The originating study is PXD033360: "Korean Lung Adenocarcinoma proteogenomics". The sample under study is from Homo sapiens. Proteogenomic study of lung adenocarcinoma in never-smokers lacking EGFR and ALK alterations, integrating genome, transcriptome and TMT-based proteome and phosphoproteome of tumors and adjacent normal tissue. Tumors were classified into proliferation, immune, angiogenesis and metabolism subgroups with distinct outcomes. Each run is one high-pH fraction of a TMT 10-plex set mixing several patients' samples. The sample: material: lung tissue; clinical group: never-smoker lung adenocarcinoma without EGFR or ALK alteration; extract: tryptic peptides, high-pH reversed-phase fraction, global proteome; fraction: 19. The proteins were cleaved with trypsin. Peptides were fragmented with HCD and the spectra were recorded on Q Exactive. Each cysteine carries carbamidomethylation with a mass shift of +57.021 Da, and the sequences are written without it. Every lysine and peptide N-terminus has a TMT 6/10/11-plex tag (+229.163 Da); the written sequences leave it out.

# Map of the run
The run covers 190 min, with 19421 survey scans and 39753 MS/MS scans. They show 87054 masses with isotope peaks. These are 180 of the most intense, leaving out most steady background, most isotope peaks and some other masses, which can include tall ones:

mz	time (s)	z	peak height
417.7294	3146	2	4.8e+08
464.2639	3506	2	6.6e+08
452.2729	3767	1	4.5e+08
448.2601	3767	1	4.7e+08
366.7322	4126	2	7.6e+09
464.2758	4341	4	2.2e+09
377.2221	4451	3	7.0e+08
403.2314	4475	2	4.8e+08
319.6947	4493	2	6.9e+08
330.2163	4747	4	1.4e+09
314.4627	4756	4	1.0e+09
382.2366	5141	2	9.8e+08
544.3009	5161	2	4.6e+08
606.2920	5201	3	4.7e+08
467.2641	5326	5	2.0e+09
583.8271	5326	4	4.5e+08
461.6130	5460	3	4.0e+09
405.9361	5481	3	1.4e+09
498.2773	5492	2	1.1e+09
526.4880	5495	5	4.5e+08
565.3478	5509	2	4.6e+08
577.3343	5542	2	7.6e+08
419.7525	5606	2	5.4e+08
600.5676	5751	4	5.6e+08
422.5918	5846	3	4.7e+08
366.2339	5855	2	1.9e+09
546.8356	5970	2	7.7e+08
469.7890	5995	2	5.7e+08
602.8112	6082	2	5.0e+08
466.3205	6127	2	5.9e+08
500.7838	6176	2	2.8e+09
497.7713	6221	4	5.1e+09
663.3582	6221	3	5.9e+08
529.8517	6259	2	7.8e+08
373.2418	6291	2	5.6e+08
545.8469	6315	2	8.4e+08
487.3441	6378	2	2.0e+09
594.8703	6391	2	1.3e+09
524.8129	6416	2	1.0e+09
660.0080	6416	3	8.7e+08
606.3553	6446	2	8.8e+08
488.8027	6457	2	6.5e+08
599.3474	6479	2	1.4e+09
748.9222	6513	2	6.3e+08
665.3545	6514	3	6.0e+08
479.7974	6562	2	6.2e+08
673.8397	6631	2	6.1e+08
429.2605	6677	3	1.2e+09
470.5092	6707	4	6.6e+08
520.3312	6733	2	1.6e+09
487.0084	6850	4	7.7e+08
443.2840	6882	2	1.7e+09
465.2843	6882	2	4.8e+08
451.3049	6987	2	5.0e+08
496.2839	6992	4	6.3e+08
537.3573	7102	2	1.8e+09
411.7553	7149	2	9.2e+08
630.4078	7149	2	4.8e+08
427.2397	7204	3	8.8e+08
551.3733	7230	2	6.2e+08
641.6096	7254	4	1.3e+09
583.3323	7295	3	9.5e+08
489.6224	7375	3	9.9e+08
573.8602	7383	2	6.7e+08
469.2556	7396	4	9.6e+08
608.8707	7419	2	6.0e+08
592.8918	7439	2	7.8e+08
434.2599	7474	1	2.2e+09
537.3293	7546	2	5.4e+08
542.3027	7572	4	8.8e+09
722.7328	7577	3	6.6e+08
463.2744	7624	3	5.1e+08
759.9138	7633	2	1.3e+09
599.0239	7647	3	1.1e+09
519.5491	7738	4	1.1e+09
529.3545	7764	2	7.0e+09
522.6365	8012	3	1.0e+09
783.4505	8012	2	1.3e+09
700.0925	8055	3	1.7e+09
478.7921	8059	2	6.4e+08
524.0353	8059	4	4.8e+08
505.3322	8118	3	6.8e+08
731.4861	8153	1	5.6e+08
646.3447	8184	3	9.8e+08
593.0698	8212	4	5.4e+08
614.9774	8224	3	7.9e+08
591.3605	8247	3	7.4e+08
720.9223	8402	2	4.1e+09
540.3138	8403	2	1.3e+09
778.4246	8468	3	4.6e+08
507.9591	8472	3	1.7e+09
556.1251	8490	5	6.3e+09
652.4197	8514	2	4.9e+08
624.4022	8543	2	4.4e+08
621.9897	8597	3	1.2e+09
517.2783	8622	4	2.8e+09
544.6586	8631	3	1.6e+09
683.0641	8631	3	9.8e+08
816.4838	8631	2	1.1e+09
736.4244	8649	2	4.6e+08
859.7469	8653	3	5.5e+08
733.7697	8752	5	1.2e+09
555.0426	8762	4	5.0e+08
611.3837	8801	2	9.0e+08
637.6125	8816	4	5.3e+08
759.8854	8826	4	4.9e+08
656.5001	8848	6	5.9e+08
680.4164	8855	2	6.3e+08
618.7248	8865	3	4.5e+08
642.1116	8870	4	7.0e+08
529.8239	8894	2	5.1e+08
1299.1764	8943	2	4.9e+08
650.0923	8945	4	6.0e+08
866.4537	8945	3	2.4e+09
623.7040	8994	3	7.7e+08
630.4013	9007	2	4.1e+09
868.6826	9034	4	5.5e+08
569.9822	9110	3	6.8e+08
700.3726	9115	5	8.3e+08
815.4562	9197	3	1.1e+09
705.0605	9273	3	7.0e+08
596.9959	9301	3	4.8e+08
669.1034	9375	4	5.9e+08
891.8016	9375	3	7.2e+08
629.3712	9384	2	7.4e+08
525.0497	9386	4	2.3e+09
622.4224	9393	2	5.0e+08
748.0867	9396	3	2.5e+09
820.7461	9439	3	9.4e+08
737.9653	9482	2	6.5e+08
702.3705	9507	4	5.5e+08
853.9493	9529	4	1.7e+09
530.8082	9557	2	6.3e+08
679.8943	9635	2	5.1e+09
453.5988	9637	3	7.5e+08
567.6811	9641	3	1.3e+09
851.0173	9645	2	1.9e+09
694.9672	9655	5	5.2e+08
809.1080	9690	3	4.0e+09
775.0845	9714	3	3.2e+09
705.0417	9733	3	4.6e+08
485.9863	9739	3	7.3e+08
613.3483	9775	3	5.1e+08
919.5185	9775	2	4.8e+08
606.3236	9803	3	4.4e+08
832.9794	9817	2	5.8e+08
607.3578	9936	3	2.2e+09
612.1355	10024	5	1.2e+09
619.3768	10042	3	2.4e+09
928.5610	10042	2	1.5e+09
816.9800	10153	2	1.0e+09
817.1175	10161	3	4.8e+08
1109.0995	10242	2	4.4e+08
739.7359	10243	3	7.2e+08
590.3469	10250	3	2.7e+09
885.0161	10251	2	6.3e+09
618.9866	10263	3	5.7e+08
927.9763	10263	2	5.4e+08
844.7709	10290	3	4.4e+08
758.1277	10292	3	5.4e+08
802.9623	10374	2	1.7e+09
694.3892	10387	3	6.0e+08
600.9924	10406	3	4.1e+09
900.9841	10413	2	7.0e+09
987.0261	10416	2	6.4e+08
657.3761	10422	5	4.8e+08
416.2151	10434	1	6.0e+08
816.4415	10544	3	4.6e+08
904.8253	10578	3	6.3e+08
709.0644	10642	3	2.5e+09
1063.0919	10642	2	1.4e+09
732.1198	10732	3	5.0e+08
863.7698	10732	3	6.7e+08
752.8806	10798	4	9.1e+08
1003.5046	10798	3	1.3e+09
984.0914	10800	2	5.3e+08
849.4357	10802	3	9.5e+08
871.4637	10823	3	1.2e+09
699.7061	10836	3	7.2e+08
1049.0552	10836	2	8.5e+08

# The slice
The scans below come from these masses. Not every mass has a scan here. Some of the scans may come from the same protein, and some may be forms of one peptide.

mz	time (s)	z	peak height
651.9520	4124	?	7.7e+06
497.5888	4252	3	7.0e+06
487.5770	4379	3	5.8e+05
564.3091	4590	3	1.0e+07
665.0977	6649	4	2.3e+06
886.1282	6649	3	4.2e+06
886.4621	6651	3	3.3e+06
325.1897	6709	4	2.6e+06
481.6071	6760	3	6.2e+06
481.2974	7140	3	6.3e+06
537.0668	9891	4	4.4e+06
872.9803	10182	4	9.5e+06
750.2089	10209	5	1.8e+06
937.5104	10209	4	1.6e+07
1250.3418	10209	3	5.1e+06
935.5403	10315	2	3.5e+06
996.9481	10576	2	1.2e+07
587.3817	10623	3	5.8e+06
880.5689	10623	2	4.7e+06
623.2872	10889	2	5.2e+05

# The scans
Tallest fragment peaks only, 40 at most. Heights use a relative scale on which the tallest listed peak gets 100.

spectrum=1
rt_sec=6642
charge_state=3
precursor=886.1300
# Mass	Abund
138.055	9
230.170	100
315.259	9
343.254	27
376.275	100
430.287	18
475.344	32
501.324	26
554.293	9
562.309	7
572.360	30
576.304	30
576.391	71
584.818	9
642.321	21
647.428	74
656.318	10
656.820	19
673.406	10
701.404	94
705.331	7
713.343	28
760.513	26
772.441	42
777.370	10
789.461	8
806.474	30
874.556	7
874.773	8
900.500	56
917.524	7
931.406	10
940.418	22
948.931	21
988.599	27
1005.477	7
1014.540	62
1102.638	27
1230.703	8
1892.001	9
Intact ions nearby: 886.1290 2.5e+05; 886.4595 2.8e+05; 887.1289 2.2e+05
Matches:
* LSAAEAQNHCNQNGGNLATVK selected as M+1 (98%)
Source protein: Complement component C1q receptor (CD93, Q9NPY3)
Marked peaks: 230.170 (intact tag), 315.259 (a1), 343.254 (b1), 376.275 (y1), 430.287 (b2), 475.344 (y2), 501.324 (b3), 572.360 (b4), 576.304 (b9^2), 576.391 (y3), 647.428 (y4), 656.318 (b10^2), 656.820 (b10^2 M+1), 673.406 (a5), 701.404 (b5), 713.343 (b11^2), 760.513 (y5), 772.441 (b6), 777.370 (b12^2), 874.556 (y6), 900.500 (b7), 988.599 (y8), 1014.540 (b8), 1102.638 (y9), 1230.703 (y10)

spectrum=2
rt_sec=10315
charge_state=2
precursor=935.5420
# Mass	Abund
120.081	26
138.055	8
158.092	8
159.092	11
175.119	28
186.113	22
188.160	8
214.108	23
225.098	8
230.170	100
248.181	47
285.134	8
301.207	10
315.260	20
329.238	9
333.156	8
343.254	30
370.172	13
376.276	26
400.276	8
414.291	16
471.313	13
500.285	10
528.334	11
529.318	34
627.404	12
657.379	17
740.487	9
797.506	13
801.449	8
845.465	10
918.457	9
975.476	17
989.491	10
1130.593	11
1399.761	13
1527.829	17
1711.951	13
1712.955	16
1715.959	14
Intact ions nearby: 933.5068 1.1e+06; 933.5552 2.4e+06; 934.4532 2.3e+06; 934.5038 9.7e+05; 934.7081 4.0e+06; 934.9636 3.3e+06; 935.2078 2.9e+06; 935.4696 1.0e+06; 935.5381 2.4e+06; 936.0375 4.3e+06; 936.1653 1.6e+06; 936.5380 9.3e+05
Matches:
* IGAGVIGVELGSVWQR (99%)
Source protein: Dihydrolipoyl dehydrogenase, mitochondrial (DLD, P09622)
Marked peaks: 158.092 (y1-NH3), 159.092 (imm W), 175.119 (y1), 230.170 (intact tag), 315.260 (a1), 343.254 (b1), 400.276 (b2), 471.313 (b3), 528.334 (b4), 627.404 (b5), 740.487 (b6), 797.506 (b7), 845.465 (y7), 1130.593 (y10), 1399.761 (y13), 1527.829 (y15)

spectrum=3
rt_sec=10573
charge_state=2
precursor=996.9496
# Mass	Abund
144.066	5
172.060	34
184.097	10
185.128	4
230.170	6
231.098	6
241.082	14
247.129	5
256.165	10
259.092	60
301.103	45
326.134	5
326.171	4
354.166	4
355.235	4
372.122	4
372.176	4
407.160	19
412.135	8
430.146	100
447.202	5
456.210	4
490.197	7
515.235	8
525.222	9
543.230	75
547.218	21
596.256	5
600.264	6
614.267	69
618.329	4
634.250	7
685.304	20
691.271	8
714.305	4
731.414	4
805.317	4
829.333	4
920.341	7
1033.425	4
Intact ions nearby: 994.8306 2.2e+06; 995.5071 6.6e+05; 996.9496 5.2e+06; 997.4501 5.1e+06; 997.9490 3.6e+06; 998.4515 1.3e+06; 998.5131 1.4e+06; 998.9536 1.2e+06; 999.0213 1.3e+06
Matches: none found

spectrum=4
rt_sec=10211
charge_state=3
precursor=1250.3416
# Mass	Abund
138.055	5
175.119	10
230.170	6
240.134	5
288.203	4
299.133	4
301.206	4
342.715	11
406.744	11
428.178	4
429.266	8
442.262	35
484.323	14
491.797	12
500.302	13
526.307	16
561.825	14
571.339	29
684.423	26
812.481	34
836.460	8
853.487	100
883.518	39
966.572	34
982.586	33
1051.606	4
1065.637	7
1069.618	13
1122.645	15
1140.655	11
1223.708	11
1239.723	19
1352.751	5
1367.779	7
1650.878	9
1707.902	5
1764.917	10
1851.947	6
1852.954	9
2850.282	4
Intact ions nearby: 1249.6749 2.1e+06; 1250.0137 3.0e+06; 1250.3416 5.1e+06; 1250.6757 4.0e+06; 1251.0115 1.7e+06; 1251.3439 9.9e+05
Matches:
* AQAALQAVSAVQSGSLALSGGPSNEGTVLPGQSPVLR selected as M+2 (90%)
* AQAALQAVSAVQ[+0.9840]SGSLALSGGPSNEGTVLPGQSPVLR selected as M+1 (5%)
Source protein: Polypyrimidine tract-binding protein 3 (PTBP3, O95758)
Marked peaks under the best match: 175.119 (y1), 230.170 (intact tag), 288.203 (y2), 299.133 (PSN internal), 301.206 (b1), 428.178 (PSNE internal), 429.266 (b2), 484.323 (y4), 500.302 (b3), 571.339 (b4), 684.423 (b5), 812.481 (b6), 836.460 (y8-NH3), 853.487 (y8), 883.518 (b7), 966.572 (y9), 982.586 (b8), 1051.606 (b9-H2O), 1065.637 (y10), 1069.618 (b9), 1122.645 (b10-H2O), 1140.655 (b10), 1223.708 (y12), 1239.723 (b11), 1352.751 (y13), 1367.779 (b12), 1650.878 (y16), 1707.902 (y17), 1764.917 (y18), 1851.947 (y19), 1852.954 (y19 M+1)

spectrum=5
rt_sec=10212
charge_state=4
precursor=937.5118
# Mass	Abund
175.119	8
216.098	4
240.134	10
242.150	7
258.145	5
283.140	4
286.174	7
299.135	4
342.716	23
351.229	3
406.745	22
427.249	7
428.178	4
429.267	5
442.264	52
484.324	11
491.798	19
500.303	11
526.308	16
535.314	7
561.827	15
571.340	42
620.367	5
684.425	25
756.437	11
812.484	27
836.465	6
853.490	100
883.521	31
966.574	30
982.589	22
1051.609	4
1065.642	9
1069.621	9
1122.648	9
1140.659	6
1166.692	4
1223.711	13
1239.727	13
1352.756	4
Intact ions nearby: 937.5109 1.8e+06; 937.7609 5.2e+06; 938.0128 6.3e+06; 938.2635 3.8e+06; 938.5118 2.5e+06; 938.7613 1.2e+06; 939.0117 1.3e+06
Matches:
* AQAALQAVSAVQSGSLALSGGPSNEGTVLPGQSPVLR (99%)
Source protein: Polypyrimidine tract-binding protein 3 (PTBP3, O95758)
Marked peaks: 175.119 (y1), 216.098 (QS internal), 240.134 (AVS-H2O internal), 242.150 (LQ internal), 258.145 (AVS internal), 283.140 (PGQ internal), 299.135 (PSN internal), 427.249 (y8^2), 428.178 (PSNE internal), 429.267 (b2), 484.324 (y4), 500.303 (b3), 571.340 (b4), 684.425 (b5), 756.437 (y7), 812.484 (b6), 836.465 (y8-NH3), 853.490 (y8), 883.521 (b7), 966.574 (y9), 982.589 (b8), 1051.609 (b9-H2O), 1065.642 (y10), 1069.621 (b9), 1122.648 (b10-H2O), 1140.659 (b10), 1166.692 (y11), 1223.711 (y12), 1239.727 (b11), 1352.756 (y13)

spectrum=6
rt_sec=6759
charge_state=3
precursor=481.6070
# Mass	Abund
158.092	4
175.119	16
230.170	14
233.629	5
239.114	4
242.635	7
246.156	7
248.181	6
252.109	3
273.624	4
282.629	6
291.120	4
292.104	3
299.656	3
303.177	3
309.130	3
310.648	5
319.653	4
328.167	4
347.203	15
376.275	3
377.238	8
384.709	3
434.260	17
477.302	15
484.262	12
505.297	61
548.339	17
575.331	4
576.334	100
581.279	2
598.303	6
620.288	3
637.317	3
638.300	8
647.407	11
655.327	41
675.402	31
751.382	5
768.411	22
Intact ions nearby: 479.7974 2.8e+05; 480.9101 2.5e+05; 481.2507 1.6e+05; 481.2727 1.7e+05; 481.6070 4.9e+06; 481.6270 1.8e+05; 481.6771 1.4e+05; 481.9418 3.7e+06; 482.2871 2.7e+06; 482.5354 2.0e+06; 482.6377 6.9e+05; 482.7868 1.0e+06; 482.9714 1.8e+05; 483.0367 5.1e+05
Matches:
* FGAAVLGNHTAR (99%)
Source protein: FK506-binding protein 15 (FKBP15, Q5T1M5)
Marked peaks: 158.092 (y1-NH3), 175.119 (y1), 230.170 (intact tag), 233.629 (y4-H2O^2), 239.114 (HT internal), 242.635 (y4^2), 246.156 (y2), 252.109 (NH internal), 299.656 (y5^2), 309.130 (GNH internal), 319.653 (y6-NH3^2), 328.167 (y6^2), 347.203 (y3), 377.238 (b1), 384.709 (y7^2), 434.260 (b2), 477.302 (a3), 484.262 (y4), 505.297 (b3), 548.339 (a4), 576.334 (b4), 581.279 (y5-NH3), 598.303 (y5), 637.317 (y6-H2O), 638.300 (y6-NH3), 647.407 (a5), 655.327 (y6), 675.402 (b5), 751.382 (y7-NH3), 768.411 (y7)

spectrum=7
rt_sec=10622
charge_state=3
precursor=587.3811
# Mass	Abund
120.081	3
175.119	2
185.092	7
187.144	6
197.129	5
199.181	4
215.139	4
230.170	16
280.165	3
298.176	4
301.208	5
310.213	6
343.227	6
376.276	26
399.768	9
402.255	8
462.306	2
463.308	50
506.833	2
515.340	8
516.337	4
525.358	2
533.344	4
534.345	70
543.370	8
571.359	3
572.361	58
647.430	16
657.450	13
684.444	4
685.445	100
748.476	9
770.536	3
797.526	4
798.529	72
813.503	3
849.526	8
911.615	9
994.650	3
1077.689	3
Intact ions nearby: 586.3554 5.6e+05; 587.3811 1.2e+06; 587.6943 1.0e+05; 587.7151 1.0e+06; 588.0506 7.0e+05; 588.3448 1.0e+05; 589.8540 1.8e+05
Matches:
* ATIGILITTIASK (99%)
Source protein: Transportin-2 (TNPO2, O14787)
Marked peaks: 187.144 (TI-CO internal), 197.129 (TI-H2O internal), 215.139 (TI internal), 230.170 (intact tag), 301.208 (b1), 376.276 (y1), 402.255 (b2), 463.308 (y2), 515.340 (b3), 516.337 (y3-H2O), 534.345 (y3), 572.361 (b4), 647.430 (y4), 657.450 (a5), 685.445 (b5), 748.476 (y5), 770.536 (a6), 798.529 (b6), 849.526 (y6), 911.615 (b7), 994.650 (b8-H2O)

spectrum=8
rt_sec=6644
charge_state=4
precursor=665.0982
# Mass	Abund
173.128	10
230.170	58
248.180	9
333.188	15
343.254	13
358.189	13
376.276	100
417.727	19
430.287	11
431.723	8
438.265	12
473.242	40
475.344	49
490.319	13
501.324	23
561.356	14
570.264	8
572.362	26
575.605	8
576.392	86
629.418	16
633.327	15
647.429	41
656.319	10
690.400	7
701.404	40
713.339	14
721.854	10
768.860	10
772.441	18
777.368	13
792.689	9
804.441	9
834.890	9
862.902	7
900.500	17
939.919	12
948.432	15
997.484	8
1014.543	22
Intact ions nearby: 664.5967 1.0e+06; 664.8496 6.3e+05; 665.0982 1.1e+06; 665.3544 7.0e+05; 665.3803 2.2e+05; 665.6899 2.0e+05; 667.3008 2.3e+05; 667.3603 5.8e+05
Matches:
* LSAAEAQNHCNQNGGNLATVK selected as M+2 (98%)
Source protein: Complement component C1q receptor (CD93, Q9NPY3)
Marked peaks: 230.170 (intact tag), 343.254 (b1), 376.276 (y1), 430.287 (b2), 475.344 (y2), 501.324 (b3), 572.362 (b4), 576.392 (y3), 629.418 (y4-H2O), 647.429 (y4), 656.319 (b10^2), 701.404 (b5), 713.339 (b11^2), 768.860 (b12-NH3^2), 772.441 (b6), 777.368 (b12^2), 862.902 (b14^2), 900.500 (b7), 939.919 (b16-NH3^2), 948.432 (b16^2), 1014.543 (b8)

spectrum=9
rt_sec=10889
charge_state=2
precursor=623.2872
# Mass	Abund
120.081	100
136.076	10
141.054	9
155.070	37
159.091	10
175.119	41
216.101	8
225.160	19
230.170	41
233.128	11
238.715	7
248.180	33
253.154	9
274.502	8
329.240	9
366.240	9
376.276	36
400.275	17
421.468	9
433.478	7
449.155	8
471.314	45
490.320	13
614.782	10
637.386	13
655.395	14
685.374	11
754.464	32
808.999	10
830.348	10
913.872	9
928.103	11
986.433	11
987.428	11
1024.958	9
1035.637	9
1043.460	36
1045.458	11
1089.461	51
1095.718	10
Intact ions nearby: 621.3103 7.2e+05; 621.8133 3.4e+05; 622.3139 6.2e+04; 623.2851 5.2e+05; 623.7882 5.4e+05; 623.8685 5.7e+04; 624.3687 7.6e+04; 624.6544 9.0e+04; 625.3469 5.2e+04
Matches: unassigned

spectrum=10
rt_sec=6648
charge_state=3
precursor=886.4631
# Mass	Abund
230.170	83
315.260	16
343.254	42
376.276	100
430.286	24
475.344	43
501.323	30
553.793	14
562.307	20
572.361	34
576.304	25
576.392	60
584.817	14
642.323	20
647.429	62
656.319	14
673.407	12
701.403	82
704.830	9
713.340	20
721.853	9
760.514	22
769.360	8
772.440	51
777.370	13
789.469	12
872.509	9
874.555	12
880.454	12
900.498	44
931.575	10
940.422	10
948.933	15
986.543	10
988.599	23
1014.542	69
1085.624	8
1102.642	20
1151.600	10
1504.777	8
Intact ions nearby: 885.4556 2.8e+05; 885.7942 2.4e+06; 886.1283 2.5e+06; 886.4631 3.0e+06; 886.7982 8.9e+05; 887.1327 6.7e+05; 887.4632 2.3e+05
Matches:
* LSAAEAQNHCNQNGGNLATVK selected as M+2 (99%)
Source protein: Complement component C1q receptor (CD93, Q9NPY3)
Marked peaks: 230.170 (intact tag), 315.260 (a1), 343.254 (b1), 376.276 (y1), 430.286 (b2), 475.344 (y2), 501.323 (b3), 572.361 (b4), 576.304 (b9^2), 576.392 (y3), 647.429 (y4), 656.319 (b10^2), 673.407 (a5), 701.403 (b5), 704.830 (b11-NH3^2), 713.340 (b11^2), 760.514 (y5), 772.440 (b6), 777.370 (b12^2), 872.509 (a7), 874.555 (y6), 900.498 (b7), 931.575 (y7), 986.543 (a8), 988.599 (y8), 1014.542 (b8), 1085.624 (y9-NH3), 1102.642 (y9), 1151.600 (b9), 1504.777 (y12)

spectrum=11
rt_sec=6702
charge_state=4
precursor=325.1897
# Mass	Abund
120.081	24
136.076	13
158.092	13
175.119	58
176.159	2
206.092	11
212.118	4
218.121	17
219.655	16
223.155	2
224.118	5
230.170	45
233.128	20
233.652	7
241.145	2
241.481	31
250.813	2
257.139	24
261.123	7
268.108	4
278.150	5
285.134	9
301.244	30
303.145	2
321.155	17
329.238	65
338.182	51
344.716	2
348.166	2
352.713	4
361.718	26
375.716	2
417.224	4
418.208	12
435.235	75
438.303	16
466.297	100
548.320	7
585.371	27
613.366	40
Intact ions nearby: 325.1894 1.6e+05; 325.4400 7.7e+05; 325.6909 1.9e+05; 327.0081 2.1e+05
Matches:
* VHFHLPYR (99%)
Source protein: Zinc finger CCCH-type antiviral protein 1 (ZC3HAV1, Q7Z2W4) (or a close relative)
Marked peaks: 120.081 (imm F), 136.076 (imm Y), 158.092 (y1-NH3), 175.119 (y1), 218.121 (y3^2), 230.170 (intact tag), 233.128 (PY-CO internal), 233.652 (b2^2), 250.813 (b4^3), 257.139 (HF-CO internal), 261.123 (PY internal), 285.134 (HF internal), 301.244 (a1), 321.155 (y2-NH3), 329.238 (b1), 338.182 (y2), 375.716 (b4^2), 417.224 (y3-H2O), 418.208 (y3-NH3), 435.235 (y3), 438.303 (a2), 466.297 (b2), 548.320 (y4), 585.371 (a3), 613.366 (b3)

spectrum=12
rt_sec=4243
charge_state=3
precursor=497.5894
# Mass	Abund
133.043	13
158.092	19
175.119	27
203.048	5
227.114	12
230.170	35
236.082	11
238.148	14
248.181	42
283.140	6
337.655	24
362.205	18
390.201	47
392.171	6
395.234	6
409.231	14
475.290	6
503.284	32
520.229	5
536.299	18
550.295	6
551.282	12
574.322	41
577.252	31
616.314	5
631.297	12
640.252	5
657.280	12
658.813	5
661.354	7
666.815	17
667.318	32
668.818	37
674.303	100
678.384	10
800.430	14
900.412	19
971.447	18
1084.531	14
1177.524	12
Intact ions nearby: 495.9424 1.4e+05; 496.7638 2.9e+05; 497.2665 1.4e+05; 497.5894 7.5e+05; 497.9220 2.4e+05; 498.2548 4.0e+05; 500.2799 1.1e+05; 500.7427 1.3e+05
Matches:
* CIASRPGQCGR (99%)
Source protein: Small ribosomal subunit protein eS8 (RPS8, P62241)
Marked peaks: 133.043 (imm C(cam)), 158.092 (y1-NH3), 175.119 (y1), 230.170 (intact tag), 283.140 (PGQ internal), 337.655 (y6^2), 362.205 (a1), 390.201 (b1), 392.171 (y3), 409.231 (b5^2), 475.290 (a2), 503.284 (b2), 520.229 (y4), 550.295 (b8^2), 551.282 (y10^2), 574.322 (b3), 577.252 (y5), 657.280 (y6-NH3), 661.354 (b4), 674.303 (y6), 800.430 (b5-NH3), 900.412 (y8-NH3), 971.447 (y9-NH3), 1084.531 (y10-NH3)

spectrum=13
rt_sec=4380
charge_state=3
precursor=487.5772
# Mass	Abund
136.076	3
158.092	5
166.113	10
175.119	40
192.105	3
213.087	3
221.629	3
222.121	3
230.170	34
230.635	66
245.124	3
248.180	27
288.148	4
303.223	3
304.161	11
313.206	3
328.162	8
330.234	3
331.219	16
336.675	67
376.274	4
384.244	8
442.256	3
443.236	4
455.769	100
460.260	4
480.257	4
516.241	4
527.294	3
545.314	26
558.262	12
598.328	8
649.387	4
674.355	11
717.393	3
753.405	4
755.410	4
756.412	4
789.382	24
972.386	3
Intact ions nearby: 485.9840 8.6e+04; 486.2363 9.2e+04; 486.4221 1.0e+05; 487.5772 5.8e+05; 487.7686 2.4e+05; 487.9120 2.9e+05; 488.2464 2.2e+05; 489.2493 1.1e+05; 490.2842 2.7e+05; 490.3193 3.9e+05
Matches:
* TVDEDPDERR (99%)
Source protein: Cyclic AMP-dependent transcription factor ATF-7 (ATF7, P17544)
Marked peaks: 158.092 (y1-NH3), 166.113 (y2^2), 175.119 (y1), 213.087 (DP internal), 221.629 (y3-H2O^2), 222.121 (y3-NH3^2), 230.170 (intact tag), 230.635 (y3^2), 288.148 (y4^2), 303.223 (a1), 313.206 (y2-H2O), 328.162 (y5-NH3^2), 331.219 (b1), 336.675 (y5^2), 442.256 (y3-H2O), 443.236 (y3-NH3), 460.260 (y3), 545.314 (b3), 558.262 (y4-NH3), 674.355 (b4), 789.382 (b5)

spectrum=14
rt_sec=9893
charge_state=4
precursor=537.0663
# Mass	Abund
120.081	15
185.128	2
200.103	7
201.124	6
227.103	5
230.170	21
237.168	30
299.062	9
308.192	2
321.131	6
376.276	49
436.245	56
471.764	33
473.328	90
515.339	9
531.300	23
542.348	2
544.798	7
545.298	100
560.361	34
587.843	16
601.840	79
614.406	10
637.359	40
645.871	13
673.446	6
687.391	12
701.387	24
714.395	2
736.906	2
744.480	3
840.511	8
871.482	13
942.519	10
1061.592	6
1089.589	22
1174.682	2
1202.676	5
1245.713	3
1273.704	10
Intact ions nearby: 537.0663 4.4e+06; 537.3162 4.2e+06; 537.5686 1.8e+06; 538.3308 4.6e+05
Matches:
* RQELDAFLAQALSPK (99%)
Source protein: Constitutive coactivator of PPAR-gamma-like protein 1 (FAM120A, Q9NZB2)
Marked peaks: 120.081 (imm F), 185.128 (LA internal), 200.103 (AQ internal), 201.124 (LS internal), 230.170 (intact tag), 237.168 (y2^2), 376.276 (y1), 436.245 (b5^2), 471.764 (b6^2), 473.328 (y2), 542.348 (y3-H2O), 545.298 (b7^2), 560.361 (y3), 601.840 (b8^2), 637.359 (b9^2), 673.446 (y4), 701.387 (b10^2), 736.906 (b11^2), 744.480 (y5), 871.482 (b5), 942.519 (b6), 1061.592 (a7), 1089.589 (b7), 1174.682 (a8), 1202.676 (b8), 1245.713 (a9), 1273.704 (b9)

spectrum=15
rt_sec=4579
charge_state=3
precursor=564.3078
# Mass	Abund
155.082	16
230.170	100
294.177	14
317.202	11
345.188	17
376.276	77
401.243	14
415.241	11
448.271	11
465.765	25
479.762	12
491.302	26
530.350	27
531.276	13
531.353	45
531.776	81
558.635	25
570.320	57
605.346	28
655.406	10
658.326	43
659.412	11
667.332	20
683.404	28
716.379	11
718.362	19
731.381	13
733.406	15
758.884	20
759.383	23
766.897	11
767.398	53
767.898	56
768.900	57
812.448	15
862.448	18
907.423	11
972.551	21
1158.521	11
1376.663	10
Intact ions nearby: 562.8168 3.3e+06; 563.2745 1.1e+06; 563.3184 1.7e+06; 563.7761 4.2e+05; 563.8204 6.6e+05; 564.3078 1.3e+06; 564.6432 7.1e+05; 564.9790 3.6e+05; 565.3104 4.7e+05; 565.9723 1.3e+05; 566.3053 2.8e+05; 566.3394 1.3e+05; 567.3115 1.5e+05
Matches:
* SNRIEEQNDK (99%)
Source protein: FK506-binding protein 15 (FKBP15, Q5T1M5)
Marked peaks: 230.170 (intact tag), 294.177 (b3^2), 317.202 (b1), 376.276 (y1), 415.241 (b5^2), 479.762 (b6^2), 491.302 (y2), 558.635 (precursor-NH3^3), 570.320 (b3-NH3), 605.346 (y3), 658.326 (b9^2), 683.404 (b4-NH3), 716.379 (y4-NH3), 733.406 (y4), 812.448 (b5-NH3), 862.448 (y5)

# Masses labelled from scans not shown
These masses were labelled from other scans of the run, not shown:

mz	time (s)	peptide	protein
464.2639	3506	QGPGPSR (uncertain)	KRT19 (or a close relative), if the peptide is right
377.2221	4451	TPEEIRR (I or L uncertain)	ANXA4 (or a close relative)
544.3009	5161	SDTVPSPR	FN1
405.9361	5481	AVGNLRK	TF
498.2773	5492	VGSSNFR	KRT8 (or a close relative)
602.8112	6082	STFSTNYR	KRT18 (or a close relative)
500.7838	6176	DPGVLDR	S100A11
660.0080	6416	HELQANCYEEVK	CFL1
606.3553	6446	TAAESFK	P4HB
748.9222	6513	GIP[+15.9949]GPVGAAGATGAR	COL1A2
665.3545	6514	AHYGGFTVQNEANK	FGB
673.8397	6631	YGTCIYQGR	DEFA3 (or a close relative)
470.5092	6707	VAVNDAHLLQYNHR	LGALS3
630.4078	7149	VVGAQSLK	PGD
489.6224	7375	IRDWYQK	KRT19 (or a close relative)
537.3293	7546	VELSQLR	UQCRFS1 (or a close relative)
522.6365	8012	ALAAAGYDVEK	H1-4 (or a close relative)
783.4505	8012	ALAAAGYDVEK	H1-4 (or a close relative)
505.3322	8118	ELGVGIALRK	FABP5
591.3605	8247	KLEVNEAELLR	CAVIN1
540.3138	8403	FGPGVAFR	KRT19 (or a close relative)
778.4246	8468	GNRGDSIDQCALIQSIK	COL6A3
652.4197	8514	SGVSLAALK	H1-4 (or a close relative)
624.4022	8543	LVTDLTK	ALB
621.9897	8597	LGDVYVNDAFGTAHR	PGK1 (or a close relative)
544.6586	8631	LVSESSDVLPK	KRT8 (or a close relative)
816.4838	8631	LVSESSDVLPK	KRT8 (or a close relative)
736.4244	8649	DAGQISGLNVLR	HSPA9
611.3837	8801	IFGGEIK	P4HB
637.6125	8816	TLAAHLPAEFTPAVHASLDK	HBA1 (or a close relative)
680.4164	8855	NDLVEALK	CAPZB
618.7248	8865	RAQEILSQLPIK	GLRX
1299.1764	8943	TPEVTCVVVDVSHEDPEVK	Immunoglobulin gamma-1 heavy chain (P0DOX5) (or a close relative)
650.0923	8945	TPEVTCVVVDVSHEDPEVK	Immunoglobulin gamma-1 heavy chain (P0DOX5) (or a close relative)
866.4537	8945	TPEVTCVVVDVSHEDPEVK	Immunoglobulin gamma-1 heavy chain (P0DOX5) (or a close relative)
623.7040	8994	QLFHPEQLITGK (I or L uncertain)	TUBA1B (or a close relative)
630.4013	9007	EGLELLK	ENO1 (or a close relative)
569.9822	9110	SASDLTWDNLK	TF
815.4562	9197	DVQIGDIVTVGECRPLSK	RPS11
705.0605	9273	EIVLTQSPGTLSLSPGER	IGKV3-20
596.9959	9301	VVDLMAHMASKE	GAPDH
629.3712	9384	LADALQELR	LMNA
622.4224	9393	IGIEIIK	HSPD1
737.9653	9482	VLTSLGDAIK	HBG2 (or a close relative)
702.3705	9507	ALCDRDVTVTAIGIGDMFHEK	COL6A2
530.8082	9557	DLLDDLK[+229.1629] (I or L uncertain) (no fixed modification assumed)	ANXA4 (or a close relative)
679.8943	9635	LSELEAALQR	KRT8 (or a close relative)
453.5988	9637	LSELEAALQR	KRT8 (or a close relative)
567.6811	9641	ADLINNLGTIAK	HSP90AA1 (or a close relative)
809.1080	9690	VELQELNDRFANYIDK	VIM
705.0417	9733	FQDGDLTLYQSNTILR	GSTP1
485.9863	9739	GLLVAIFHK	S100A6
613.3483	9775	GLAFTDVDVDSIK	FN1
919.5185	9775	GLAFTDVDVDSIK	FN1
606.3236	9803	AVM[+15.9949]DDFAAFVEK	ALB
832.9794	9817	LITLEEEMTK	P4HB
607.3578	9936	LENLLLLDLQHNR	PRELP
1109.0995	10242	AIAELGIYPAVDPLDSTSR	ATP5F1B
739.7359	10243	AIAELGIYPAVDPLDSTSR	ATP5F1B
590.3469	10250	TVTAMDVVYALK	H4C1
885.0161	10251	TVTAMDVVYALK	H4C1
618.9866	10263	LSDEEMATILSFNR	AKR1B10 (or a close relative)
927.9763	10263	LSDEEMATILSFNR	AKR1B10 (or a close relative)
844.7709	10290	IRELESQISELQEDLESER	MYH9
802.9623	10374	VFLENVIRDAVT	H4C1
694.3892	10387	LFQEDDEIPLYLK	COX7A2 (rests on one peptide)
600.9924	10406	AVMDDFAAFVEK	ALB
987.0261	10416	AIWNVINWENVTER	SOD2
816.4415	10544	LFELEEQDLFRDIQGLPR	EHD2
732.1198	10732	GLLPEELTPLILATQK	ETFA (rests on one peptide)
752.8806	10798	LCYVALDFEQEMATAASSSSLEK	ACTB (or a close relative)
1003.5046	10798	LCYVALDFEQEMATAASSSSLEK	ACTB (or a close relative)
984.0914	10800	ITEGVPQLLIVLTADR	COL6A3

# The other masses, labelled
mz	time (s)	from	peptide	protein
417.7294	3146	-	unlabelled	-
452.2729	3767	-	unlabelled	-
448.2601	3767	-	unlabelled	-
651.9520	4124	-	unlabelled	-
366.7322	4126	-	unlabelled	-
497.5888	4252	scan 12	CIASRPGQCGR	RPS8
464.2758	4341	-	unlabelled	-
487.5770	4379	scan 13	TVDEDPDERR	ATF7
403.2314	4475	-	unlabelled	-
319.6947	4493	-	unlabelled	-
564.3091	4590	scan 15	SNRIEEQNDK	FKBP15
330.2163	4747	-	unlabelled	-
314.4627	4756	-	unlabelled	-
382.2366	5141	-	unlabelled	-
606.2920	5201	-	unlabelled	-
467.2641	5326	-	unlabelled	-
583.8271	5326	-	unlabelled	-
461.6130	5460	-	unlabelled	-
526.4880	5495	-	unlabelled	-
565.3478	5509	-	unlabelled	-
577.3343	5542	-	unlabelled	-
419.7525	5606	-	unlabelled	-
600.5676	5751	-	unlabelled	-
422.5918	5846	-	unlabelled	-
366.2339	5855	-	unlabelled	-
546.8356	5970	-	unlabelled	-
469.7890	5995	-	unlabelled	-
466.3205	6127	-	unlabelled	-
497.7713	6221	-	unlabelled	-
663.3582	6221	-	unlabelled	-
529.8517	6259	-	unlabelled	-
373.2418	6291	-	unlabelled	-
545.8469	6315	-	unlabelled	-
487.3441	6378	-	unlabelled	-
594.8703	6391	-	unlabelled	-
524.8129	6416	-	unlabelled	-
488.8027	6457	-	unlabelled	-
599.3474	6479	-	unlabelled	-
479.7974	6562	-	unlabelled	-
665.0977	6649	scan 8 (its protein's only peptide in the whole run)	LSAAEAQNHCNQNGGNLATVK selected as M+2	CD93 (rests on one peptide)
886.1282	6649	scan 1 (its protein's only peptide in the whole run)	LSAAEAQNHCNQNGGNLATVK selected as M+1	CD93 (rests on one peptide)
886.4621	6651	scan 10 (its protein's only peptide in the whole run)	LSAAEAQNHCNQNGGNLATVK selected as M+2	CD93 (rests on one peptide)
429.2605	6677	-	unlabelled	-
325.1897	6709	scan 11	VHFHLPYR	ZC3HAV1 (or a close relative)
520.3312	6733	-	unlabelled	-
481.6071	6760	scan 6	FGAAVLGNHTAR	FKBP15
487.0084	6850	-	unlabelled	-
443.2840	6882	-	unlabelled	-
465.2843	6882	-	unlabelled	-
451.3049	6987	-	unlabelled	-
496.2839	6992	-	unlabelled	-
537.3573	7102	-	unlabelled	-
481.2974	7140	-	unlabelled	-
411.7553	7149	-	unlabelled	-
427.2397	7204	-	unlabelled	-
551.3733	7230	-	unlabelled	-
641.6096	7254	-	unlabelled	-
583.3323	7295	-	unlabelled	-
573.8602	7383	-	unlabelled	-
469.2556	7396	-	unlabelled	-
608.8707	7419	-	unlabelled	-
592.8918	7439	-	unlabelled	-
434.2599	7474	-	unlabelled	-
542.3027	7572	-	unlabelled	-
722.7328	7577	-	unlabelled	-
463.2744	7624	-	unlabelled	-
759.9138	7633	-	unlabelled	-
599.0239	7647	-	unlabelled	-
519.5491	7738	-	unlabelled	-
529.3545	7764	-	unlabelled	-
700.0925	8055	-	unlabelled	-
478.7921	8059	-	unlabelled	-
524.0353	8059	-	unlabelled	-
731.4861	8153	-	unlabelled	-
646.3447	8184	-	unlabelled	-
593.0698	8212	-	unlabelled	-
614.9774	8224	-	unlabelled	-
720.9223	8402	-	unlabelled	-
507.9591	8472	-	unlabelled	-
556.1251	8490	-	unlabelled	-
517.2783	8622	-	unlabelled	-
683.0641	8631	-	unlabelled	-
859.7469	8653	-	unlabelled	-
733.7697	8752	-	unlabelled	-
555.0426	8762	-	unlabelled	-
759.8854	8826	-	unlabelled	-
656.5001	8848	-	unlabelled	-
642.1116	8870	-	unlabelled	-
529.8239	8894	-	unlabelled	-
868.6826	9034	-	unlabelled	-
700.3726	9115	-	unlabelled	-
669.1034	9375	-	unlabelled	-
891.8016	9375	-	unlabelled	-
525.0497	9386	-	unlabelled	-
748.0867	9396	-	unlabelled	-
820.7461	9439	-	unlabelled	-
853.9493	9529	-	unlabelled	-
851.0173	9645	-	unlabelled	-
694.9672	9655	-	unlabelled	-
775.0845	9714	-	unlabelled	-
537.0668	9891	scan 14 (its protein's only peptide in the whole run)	RQELDAFLAQALSPK	FAM120A (rests on one peptide)
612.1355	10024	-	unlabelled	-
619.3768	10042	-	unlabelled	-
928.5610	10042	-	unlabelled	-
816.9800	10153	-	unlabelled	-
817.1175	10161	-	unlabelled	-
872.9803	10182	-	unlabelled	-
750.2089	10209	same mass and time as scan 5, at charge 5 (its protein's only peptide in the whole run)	AQAALQAVSAVQSGSLALSGGPSNEGTVLPGQSPVLR	PTBP3 (rests on one peptide)
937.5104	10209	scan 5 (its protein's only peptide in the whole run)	AQAALQAVSAVQSGSLALSGGPSNEGTVLPGQSPVLR	PTBP3 (rests on one peptide)
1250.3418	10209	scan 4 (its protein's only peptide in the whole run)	AQAALQAVSAVQSGSLALSGGPSNEGTVLPGQSPVLR selected as M+2	PTBP3 (rests on one peptide)
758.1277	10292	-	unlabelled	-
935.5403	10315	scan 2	IGAGVIGVELGSVWQR	DLD
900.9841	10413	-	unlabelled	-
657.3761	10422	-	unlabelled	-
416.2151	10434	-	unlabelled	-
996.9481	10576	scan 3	unlabelled	-
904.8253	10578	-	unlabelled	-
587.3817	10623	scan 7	ATIGILITTIASK	TNPO2
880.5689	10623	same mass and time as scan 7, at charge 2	ATIGILITTIASK	TNPO2
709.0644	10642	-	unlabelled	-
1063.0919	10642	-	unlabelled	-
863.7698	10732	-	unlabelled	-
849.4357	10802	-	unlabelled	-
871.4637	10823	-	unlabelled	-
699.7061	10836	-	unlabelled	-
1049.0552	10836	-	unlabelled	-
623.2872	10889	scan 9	unlabelled	-

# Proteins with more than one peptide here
- Scans 6 and 15: 2 peptides of FK506-binding protein 15 (FKBP15, Q5T1M5). These scans cover residues 96-107 and 585-594 of its 1219 residues.